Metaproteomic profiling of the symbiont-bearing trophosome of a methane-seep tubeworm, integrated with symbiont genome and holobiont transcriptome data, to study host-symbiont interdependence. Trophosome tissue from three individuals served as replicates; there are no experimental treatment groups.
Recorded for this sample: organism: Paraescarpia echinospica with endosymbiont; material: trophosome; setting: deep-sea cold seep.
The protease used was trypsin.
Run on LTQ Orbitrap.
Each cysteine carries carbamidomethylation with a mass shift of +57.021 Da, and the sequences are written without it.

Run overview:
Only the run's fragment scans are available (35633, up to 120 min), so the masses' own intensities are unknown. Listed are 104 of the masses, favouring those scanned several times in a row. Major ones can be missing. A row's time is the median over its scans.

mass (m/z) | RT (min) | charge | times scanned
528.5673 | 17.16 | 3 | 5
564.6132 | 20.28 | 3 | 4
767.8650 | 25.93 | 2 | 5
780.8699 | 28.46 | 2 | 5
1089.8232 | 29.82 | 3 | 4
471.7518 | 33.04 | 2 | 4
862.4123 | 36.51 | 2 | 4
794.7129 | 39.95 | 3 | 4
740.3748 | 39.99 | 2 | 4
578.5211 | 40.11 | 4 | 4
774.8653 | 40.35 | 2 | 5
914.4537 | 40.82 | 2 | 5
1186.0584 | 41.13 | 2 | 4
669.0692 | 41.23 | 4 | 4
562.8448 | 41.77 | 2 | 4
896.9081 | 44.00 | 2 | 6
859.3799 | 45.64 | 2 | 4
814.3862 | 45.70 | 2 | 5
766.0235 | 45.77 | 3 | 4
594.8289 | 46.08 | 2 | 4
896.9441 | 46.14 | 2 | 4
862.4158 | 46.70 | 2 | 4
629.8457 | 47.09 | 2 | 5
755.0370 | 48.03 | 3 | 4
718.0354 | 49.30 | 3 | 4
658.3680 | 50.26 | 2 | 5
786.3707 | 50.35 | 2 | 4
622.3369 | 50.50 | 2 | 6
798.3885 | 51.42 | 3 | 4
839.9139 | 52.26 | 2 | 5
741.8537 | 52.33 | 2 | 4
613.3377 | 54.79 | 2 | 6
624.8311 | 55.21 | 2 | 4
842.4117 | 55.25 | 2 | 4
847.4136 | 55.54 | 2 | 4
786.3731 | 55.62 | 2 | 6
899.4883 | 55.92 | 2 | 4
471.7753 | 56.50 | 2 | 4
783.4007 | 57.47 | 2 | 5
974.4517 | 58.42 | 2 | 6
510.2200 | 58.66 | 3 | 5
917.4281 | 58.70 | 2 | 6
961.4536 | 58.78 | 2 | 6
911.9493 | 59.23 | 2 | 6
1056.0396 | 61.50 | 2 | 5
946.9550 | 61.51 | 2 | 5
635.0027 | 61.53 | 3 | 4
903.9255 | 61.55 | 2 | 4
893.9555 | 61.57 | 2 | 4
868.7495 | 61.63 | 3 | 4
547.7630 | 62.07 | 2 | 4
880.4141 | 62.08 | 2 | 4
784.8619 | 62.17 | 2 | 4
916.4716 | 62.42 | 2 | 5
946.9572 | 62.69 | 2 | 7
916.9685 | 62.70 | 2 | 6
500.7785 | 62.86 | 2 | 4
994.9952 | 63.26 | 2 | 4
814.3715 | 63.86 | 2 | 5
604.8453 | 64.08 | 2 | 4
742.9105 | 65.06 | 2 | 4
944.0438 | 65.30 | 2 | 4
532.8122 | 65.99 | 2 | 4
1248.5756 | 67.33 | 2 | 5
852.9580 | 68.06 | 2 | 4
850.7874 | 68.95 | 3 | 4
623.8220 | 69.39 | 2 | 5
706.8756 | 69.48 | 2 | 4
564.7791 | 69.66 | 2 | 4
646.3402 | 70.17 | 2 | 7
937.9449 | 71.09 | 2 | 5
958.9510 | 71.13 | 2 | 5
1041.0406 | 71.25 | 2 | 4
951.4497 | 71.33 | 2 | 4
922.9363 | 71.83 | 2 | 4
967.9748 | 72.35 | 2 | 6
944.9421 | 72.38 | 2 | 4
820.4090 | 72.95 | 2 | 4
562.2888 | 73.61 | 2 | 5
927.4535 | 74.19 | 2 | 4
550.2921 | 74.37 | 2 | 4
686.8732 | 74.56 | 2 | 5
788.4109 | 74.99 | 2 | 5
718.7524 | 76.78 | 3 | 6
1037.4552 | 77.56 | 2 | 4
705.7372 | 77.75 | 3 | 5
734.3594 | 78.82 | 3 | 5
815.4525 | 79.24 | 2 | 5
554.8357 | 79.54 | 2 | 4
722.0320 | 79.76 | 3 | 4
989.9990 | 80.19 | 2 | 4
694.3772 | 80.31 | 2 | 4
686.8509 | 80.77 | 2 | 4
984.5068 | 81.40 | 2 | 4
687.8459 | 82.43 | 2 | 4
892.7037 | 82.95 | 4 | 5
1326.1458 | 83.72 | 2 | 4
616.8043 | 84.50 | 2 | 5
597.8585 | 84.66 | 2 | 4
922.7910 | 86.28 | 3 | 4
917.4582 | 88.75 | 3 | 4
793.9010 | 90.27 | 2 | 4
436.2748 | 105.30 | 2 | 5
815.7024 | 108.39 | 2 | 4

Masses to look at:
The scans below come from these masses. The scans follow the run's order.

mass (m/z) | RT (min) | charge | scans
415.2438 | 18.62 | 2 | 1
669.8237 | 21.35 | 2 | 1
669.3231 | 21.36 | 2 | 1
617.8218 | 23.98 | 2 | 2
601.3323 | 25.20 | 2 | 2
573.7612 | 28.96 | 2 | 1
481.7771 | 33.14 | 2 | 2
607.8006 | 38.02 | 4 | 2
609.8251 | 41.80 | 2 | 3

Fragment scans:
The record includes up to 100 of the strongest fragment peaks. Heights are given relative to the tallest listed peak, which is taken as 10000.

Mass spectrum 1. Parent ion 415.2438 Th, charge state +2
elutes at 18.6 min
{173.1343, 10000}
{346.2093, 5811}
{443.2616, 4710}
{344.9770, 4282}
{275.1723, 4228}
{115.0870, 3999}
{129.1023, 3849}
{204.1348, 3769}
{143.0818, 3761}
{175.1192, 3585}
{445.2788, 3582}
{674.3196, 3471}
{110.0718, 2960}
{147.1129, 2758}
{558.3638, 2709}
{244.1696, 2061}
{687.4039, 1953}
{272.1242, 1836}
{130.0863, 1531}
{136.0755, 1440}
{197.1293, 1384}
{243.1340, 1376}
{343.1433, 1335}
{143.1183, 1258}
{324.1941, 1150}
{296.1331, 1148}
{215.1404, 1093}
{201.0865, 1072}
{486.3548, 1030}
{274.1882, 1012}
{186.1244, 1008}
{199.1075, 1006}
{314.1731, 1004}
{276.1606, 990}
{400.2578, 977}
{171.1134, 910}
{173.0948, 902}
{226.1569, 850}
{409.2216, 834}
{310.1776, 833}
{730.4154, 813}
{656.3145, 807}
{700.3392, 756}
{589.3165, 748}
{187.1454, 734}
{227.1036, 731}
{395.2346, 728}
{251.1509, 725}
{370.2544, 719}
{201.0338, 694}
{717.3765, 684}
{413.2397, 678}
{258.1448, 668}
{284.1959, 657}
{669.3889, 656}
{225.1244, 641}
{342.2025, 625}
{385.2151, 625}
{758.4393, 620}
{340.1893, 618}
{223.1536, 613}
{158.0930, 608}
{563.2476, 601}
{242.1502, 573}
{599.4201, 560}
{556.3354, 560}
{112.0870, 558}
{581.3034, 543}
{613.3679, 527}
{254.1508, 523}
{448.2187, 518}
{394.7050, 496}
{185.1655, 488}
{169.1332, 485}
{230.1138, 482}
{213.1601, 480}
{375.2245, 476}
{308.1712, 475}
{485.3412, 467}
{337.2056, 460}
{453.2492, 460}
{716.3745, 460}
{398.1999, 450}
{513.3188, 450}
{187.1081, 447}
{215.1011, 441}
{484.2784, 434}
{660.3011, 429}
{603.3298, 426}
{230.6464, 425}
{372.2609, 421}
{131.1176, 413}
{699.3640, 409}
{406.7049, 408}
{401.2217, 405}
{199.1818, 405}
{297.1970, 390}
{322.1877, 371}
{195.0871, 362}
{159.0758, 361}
Fragment ions:
147.1129	y1
204.1348	y2
275.1723	y3
346.2093	y4
445.2788	y5
558.3638	y6
687.4039	y7
758.4393	y8
143.0818	b2
272.1242	b3
484.2784	b5
129.1023	y1-H2O
130.0863	y1-NH3
186.1244	y2-H2O
187.1081	y2-NH3
258.1448	y3-NH3
669.3889	y7-H2O
115.0870	a2
242.1502	int(VAA)
284.1959	int(LVA)
314.1731	int(AEL)
324.1941	int(ELV-H2O)
342.2025	int(ELV)
413.2397	int(AELV)
ID: AAELVAAGK (99%)

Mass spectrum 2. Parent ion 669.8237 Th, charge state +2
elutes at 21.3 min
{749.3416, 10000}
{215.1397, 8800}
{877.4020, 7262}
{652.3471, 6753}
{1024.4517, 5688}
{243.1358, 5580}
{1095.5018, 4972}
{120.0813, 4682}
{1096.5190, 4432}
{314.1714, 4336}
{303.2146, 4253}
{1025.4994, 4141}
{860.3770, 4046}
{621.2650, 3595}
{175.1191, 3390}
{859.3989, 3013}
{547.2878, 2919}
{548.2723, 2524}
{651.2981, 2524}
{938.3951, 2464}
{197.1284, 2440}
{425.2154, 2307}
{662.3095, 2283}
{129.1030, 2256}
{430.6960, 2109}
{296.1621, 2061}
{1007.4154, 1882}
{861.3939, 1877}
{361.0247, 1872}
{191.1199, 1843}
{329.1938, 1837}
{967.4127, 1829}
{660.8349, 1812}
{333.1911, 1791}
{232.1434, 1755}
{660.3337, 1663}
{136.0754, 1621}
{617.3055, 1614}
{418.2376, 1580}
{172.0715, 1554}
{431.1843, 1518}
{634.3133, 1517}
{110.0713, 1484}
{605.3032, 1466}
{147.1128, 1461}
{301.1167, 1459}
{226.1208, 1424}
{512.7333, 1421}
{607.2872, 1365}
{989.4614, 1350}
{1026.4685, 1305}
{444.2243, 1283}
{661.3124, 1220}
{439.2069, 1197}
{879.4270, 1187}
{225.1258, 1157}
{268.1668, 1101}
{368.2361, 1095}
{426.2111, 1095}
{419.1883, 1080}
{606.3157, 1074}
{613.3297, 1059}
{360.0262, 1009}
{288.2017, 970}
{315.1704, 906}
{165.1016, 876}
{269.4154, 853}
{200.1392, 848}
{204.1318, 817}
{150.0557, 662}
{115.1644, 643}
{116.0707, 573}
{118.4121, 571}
Fragment ions:
147.1128	y1
303.2146	y2
418.2376	y3
547.2878	y4
662.3095	y5
749.3416	y6
877.4020	y7
439.2069	y7²⁺
1024.4517	y8
512.7333	y8²⁺
1095.5018	y9
243.1358	b2
314.1714	b3
129.1030	y1-H2O
859.3989	y7-H2O
860.3770	y7-NH3
430.6960	y7-NH3²⁺
225.1258	b2-H2O
296.1621	b3-H2O
215.1397	a2
120.0813	imm. F
ID: ELAFQSDEDRK picked at isotope +1 (99%)

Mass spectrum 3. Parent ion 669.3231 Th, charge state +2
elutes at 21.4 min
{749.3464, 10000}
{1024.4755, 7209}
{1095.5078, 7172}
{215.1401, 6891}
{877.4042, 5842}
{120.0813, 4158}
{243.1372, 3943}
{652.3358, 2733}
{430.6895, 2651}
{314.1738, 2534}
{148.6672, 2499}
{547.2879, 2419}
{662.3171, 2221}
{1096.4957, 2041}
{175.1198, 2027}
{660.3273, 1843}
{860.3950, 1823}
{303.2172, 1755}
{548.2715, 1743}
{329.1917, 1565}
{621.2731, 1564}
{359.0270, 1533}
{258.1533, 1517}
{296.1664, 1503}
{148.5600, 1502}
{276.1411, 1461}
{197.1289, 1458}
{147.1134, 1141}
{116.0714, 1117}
Fragment ions:
147.1134	y1
303.2172	y2
547.2879	y4
662.3171	y5
749.3464	y6
877.4042	y7
1024.4755	y8
1095.5078	y9
548.2715	y9²⁺
243.1372	b2
314.1738	b3
860.3950	y7-NH3
430.6895	y7-NH3²⁺
296.1664	b3-H2O
215.1401	a2
660.3273	precursor-H2O²⁺
120.0813	imm. F
ID: ELAFQSDEDRK (99%)

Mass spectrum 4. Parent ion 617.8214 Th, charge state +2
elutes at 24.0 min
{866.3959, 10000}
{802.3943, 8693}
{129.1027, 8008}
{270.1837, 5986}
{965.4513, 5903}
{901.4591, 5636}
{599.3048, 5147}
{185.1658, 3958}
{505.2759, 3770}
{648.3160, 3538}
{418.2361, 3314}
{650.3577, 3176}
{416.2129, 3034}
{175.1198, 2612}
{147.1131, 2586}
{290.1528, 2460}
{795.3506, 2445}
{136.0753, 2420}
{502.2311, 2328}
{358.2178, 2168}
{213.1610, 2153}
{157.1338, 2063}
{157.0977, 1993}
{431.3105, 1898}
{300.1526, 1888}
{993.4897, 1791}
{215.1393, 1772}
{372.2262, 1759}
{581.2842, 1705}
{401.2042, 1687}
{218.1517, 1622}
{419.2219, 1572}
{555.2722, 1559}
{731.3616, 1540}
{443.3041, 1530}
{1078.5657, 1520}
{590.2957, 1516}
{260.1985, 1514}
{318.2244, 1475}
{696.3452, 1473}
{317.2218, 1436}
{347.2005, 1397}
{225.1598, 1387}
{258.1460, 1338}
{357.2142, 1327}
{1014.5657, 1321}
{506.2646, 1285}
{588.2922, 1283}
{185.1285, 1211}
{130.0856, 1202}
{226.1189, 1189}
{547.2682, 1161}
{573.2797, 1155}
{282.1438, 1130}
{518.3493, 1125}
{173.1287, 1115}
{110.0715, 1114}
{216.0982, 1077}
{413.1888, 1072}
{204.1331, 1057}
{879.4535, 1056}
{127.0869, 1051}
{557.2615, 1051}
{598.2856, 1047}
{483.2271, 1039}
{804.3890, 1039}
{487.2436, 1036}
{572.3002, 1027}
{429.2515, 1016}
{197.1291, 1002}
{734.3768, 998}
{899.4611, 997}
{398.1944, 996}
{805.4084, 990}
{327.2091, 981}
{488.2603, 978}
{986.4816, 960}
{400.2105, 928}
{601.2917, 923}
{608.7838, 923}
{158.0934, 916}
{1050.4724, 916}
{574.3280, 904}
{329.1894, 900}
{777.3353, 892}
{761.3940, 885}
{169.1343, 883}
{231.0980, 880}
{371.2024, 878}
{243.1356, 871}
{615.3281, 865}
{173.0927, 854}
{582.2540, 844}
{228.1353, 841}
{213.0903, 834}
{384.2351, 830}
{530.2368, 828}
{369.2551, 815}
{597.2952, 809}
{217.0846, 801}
Fragment ions:
147.1131	y1
218.1517	y2
418.2361	y4
547.2682	y5
648.3160	y6
795.3506	y7
866.3959	y8
965.4513	y9
483.2271	y9²⁺
1078.5657	y10
157.0977	b2
270.1837	b3
369.2551	b4
130.0856	y1-NH3
401.2042	y4-NH3
530.2368	y5-NH3
731.3616	y7-CH4SO
777.3353	y7-H2O
802.3943	y8-CH4SO
129.1027	a2
ID: GVIVAM(+15.99)TEAEAK (99%)

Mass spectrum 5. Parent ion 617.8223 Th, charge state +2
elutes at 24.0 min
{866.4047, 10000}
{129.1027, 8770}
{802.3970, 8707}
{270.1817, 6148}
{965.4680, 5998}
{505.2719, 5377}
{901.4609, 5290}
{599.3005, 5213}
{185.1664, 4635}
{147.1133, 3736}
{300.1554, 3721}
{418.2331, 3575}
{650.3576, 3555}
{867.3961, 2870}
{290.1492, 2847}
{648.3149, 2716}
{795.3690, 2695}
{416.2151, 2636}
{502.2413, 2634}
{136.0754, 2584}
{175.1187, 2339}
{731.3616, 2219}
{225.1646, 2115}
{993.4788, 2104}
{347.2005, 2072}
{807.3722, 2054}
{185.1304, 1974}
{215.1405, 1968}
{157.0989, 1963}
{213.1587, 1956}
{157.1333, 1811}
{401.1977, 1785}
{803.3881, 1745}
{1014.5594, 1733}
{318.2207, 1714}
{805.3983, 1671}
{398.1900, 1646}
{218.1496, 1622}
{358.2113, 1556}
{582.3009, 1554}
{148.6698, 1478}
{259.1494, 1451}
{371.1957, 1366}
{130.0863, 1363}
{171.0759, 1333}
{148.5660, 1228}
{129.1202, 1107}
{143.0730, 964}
The same precursor as scan 4 and at about the same time. Recurring here: scan 4's b3, y1, y2, y4, y6, y7, y8 and y9.
Fragment ions:
147.1133	y1
218.1496	y2
347.2005	y3
418.2331	y4
648.3149	y6
795.3690	y7
398.1900	y7²⁺
866.4047	y8
965.4680	y9
157.0989	b2
270.1817	b3
130.0863	y1-NH3
401.1977	y4-NH3
731.3616	y7-CH4SO
802.3970	y8-CH4SO
1014.5594	y10-CH4SO
129.1027	a2
ID: GVIVAM(+15.99)TEAEAK (99%)

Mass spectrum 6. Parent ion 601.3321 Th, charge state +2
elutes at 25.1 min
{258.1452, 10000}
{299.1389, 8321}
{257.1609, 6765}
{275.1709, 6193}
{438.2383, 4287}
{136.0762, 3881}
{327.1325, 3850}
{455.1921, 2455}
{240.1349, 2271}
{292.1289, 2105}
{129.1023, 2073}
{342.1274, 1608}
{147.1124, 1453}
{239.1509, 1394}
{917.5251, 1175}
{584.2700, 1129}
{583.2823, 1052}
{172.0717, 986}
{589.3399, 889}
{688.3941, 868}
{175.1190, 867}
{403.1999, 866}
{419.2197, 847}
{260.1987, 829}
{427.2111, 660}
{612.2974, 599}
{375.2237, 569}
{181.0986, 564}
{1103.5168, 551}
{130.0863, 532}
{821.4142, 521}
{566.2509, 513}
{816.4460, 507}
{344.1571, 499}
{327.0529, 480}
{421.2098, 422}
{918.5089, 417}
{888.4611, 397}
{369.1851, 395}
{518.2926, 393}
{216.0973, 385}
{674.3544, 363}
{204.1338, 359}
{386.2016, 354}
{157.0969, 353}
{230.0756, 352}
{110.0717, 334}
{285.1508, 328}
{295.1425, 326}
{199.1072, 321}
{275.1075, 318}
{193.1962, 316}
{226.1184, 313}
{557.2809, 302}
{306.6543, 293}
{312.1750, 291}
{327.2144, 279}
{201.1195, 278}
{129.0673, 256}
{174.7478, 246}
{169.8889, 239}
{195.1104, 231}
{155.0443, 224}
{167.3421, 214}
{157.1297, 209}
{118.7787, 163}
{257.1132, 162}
Fragment ions:
147.1124	y1
204.1338	y2
275.1709	y3
419.2197	y5
518.2926	y6
589.3399	y7
688.3941	y8
816.4460	y9
172.0717	b2
285.1508	b3
386.2016	b4
129.1023	y1-H2O
130.0863	y1-NH3
258.1452	y3-NH3
155.0443	b2-NH3
257.1609	a3
216.0973	int(SGA)
ID: GNITQVAVSGAGK (99%)

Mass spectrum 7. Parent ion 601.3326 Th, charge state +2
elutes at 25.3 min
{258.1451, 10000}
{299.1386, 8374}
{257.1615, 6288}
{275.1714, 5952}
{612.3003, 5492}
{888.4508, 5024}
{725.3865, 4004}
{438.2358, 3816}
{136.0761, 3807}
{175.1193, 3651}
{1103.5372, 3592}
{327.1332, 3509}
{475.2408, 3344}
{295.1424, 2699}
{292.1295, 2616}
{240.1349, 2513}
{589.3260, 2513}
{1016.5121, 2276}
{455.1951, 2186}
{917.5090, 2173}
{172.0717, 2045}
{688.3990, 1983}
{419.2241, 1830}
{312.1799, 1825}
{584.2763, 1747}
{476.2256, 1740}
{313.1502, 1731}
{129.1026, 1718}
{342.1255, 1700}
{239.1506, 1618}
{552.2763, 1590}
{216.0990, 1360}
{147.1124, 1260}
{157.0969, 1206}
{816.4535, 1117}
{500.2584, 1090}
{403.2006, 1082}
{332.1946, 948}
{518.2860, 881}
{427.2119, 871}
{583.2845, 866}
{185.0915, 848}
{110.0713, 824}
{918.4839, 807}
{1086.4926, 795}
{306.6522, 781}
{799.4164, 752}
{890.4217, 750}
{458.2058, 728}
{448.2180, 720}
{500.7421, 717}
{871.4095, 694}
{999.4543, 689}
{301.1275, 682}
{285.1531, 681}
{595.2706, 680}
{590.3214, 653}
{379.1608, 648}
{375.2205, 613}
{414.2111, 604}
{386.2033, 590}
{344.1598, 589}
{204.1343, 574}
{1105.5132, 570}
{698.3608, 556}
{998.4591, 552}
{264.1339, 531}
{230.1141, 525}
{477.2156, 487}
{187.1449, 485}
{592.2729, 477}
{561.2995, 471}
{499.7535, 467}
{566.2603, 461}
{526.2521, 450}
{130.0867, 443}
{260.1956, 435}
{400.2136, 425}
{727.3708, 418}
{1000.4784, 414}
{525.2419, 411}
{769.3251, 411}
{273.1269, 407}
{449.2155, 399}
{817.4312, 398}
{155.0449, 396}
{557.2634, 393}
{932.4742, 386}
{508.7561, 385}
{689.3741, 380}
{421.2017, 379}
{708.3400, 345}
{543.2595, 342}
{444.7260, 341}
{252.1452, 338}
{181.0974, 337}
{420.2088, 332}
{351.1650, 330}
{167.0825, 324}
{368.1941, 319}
The same precursor as scan 6 and at about the same time. Shared peaks include scan 6's y1, y2, y3, y5, y6, y7, y8 and y9.
Fragment ions:
147.1124	y1
204.1343	y2
275.1714	y3
332.1946	y4
419.2241	y5
518.2860	y6
589.3260	y7
688.3990	y8
816.4535	y9
917.5090	y10
172.0717	b2
285.1531	b3
386.2033	b4
129.1026	y1-H2O
130.0867	y1-NH3
258.1451	y3-NH3
400.2136	y9-NH3²⁺
155.0449	b2-NH3
368.1941	b4-H2O
257.1615	a3
216.0990	int(SGA)
ID: GNITQVAVSGAGK (99%)

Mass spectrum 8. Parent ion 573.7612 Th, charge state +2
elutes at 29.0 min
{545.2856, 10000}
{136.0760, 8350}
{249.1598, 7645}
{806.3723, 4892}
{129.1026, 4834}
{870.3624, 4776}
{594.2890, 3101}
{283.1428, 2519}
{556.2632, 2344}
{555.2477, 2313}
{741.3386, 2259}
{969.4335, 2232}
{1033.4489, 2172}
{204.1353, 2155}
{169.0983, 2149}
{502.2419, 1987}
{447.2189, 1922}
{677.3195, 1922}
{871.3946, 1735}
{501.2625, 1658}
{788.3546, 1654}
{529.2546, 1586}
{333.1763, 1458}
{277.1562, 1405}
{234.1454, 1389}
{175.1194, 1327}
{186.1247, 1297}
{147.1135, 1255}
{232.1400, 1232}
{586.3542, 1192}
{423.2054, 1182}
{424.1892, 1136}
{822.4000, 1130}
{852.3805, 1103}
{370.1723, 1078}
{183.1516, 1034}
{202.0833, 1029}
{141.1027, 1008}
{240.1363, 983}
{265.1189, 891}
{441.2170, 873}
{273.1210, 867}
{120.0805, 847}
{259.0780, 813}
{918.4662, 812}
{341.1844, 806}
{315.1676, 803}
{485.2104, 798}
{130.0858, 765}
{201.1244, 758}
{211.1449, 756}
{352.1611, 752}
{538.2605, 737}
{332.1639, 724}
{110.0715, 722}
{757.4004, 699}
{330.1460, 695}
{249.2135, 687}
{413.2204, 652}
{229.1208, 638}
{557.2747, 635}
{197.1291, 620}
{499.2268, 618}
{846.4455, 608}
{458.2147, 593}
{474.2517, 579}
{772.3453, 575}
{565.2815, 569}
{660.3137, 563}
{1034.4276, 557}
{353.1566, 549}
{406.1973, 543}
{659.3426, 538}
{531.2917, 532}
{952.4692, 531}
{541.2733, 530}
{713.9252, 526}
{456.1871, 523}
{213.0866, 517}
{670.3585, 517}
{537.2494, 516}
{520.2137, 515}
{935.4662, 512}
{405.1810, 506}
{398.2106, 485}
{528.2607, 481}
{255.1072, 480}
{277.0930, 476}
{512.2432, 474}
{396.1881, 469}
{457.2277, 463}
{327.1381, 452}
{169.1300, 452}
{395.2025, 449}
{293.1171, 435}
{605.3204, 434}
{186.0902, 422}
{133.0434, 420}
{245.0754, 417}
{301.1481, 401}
Fragment ions:
147.1135	y1
204.1353	y2
333.1763	y3
447.2189	y4
594.2890	y5
870.3624	y7
1033.4489	y8
277.1562	b2
406.1973	b3
129.1026	y1-H2O
130.0858	y1-NH3
186.1247	y2-H2O
315.1676	y3-H2O
806.3723	y7-CH4SO
969.4335	y8-CH4SO
249.1598	a2
120.0805	imm. F
136.0760	imm. Y
ID: LYEM(+15.99)FNEGK (99%)

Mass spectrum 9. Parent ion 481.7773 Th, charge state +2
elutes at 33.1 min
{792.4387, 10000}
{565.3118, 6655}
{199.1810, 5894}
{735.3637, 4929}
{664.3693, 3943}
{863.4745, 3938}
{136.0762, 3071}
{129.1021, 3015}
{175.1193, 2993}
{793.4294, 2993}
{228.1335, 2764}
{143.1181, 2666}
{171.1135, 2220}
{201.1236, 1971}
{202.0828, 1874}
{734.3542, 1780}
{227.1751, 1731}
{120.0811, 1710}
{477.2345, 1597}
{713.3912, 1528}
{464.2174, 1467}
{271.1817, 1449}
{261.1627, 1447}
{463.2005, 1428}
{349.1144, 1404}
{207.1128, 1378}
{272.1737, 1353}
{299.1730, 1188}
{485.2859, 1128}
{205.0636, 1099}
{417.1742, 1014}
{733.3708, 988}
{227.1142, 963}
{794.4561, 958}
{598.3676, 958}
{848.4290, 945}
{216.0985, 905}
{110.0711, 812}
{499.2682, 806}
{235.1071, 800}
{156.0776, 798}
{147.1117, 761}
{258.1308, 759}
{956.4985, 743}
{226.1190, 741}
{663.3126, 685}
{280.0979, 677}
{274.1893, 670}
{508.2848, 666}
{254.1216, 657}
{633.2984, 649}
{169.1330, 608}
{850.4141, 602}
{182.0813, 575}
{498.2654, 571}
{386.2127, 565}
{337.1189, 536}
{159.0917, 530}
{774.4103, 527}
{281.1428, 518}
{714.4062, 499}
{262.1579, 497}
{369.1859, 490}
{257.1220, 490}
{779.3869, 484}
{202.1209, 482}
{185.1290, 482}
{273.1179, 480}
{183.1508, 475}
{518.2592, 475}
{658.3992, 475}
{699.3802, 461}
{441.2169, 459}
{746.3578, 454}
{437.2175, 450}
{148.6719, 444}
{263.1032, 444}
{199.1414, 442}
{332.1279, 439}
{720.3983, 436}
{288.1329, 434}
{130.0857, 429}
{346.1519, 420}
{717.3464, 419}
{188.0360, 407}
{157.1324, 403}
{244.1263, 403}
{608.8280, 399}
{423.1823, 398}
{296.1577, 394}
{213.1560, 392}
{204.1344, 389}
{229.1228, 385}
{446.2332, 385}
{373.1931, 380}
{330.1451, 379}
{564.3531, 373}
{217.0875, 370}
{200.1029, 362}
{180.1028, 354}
Fragment ions:
175.1193	y1
274.1893	y2
508.2848	y4
565.3118	y5
664.3693	y6
792.4387	y8
863.4745	y9
171.1135	b2
228.1335	b3
299.1730	b4
143.1181	a2
200.1029	int(AGA)
120.0811	imm. F
ID: VAGAVGFSVR (99%)

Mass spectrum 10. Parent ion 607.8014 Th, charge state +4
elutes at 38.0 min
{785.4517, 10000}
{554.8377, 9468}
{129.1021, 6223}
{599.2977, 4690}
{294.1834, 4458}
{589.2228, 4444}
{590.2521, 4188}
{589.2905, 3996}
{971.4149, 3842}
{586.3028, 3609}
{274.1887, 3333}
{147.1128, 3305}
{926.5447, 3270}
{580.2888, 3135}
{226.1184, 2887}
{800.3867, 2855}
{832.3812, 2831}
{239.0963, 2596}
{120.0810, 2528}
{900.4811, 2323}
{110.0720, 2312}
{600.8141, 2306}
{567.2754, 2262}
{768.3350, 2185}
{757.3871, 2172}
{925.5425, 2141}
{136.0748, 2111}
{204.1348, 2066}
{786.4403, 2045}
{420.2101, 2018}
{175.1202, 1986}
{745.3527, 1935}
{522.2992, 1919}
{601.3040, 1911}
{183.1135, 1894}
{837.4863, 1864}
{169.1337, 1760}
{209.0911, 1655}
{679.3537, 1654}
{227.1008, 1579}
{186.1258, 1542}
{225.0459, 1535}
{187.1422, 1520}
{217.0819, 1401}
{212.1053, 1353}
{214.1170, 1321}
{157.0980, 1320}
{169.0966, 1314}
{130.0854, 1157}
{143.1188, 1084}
Fragment ions:
147.1128	y1
204.1348	y2
420.2101	y4
567.2754	y5
971.4149	y9
186.1258	b2
580.2888	b5
679.3537	b6
757.3871	b14²⁺
129.1021	y1-H2O
130.0854	y1-NH3
768.3350	y7-NH3
169.0966	b2-NH3
110.0720	imm. H
120.0810	imm. F
ID: GKEQHVTLPTHEVGESMFTDGK picked at isotope +1 (90%)

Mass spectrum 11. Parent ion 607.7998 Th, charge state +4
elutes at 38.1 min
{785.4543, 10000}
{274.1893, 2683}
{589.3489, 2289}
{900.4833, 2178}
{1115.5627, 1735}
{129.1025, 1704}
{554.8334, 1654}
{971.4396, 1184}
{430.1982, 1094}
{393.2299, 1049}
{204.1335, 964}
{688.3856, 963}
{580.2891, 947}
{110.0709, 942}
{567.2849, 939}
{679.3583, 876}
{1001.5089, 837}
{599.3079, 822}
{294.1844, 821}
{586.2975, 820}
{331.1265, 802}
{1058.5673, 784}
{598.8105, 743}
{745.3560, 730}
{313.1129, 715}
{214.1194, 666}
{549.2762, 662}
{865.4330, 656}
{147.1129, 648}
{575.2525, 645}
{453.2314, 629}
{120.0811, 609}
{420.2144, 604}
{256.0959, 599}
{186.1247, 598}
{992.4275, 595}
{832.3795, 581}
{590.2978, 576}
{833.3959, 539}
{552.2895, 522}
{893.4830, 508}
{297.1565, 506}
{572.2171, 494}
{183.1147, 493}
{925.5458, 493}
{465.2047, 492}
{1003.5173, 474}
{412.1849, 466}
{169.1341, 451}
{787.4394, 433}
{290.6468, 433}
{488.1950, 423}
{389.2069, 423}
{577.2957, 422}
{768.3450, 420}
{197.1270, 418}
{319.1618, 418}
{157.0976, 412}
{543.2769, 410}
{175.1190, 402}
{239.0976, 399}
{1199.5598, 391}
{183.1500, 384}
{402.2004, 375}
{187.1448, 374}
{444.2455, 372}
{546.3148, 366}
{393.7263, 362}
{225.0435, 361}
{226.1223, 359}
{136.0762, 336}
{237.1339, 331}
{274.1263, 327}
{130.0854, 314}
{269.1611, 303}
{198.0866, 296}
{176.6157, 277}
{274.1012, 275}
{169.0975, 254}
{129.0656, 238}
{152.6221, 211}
Fragment ions:
147.1129	y1
204.1335	y2
319.1618	y3
420.2144	y4
567.2849	y5
186.1247	b2
580.2891	b5
290.6468	b5²⁺
679.3583	b6
893.4830	b8
453.2314	b12³⁺
865.4330	b16²⁺
577.2957	b16³⁺
129.1025	y1-H2O
130.0854	y1-NH3
402.2004	y4-H2O
549.2762	y5-H2O
169.0975	b2-NH3
297.1565	b3-H2O
552.2895	a5
110.0709	imm. H
120.0811	imm. F
ID: GKEQHVTLPTHEVGESMFTDGK picked at isotope +1 (99%)

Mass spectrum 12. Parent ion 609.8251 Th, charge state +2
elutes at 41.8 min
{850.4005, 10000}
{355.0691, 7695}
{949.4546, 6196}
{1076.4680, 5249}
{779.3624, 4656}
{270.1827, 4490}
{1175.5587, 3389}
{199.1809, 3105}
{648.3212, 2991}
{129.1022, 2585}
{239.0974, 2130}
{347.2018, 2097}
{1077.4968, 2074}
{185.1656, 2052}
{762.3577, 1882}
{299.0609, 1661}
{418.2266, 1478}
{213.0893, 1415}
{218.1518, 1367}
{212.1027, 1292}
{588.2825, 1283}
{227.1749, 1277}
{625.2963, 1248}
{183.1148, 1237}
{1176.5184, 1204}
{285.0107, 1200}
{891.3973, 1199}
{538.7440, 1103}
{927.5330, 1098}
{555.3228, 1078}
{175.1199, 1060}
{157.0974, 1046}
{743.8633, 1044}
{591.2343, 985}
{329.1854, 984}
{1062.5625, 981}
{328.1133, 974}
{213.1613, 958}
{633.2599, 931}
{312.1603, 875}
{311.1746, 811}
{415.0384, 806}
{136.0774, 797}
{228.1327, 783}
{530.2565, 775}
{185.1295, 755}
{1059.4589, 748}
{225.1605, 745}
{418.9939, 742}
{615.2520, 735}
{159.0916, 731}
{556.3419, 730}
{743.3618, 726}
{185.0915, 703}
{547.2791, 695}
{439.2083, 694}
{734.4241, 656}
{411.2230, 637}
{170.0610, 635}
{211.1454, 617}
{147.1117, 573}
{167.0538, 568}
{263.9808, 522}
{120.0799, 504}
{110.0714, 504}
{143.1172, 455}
Compared with scan 4, this peptide measures about 15.99 Da lighter. Recurring here: scan 4's b2, b3, y1, y2, y4, y5 and y6. Shifted by that mass: that scan's y7 to 779.3624, y8 to 850.4005, y9 to 949.4546, y10 to 1062.5625.
Fragment ions:
147.1117	y1
218.1518	y2
418.2266	y4
547.2791	y5
648.3212	y6
779.3624	y7
850.4005	y8
949.4546	y9
1062.5625	y10
157.0974	b2
270.1827	b3
329.1854	y3-H2O
129.1022	a2
ID: GVIVAMTEAEAK (99%)

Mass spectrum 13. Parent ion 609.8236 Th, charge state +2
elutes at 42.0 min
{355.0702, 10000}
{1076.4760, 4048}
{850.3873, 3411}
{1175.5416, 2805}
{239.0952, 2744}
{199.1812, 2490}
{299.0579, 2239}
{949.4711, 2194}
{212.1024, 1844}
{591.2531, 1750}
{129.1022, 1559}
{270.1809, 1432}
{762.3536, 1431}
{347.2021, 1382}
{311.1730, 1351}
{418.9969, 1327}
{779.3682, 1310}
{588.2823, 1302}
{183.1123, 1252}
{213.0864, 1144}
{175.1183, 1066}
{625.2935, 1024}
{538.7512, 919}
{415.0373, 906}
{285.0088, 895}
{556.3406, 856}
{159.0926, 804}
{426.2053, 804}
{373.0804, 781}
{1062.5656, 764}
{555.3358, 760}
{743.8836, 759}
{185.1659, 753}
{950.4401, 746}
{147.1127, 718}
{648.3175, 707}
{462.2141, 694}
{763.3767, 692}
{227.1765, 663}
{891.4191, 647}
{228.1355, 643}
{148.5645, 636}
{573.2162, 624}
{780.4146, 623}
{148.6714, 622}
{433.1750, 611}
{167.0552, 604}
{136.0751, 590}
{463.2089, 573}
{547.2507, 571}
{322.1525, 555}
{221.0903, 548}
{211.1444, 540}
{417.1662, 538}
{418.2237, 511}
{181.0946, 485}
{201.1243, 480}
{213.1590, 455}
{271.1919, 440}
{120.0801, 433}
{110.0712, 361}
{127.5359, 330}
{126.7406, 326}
Same precursor as scan 12 and at about the same time. Recurring here: scan 12's b3, y1, y4, y6, y7, y8, y9 and y10.
Fragment ions:
147.1127	y1
418.2237	y4
648.3175	y6
779.3682	y7
850.3873	y8
949.4711	y9
1062.5656	y10
270.1809	b3
201.1243	y2-NH3
129.1022	a2
ID: GVIVAMTEAEAK (99%)

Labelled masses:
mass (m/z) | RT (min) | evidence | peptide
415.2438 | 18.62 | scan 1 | AAELVAAGK
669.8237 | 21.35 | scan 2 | ELAFQSDEDRK picked at isotope +1
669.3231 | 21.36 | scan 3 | ELAFQSDEDRK
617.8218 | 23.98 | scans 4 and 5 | GVIVAM(+15.99)TEAEAK
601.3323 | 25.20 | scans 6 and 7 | GNITQVAVSGAGK
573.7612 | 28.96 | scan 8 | LYEM(+15.99)FNEGK
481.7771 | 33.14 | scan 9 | VAGAVGFSVR
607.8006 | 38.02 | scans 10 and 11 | GKEQHVTLPTHEVGESMFTDGK picked at isotope +1
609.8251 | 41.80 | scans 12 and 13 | GVIVAMTEAEAK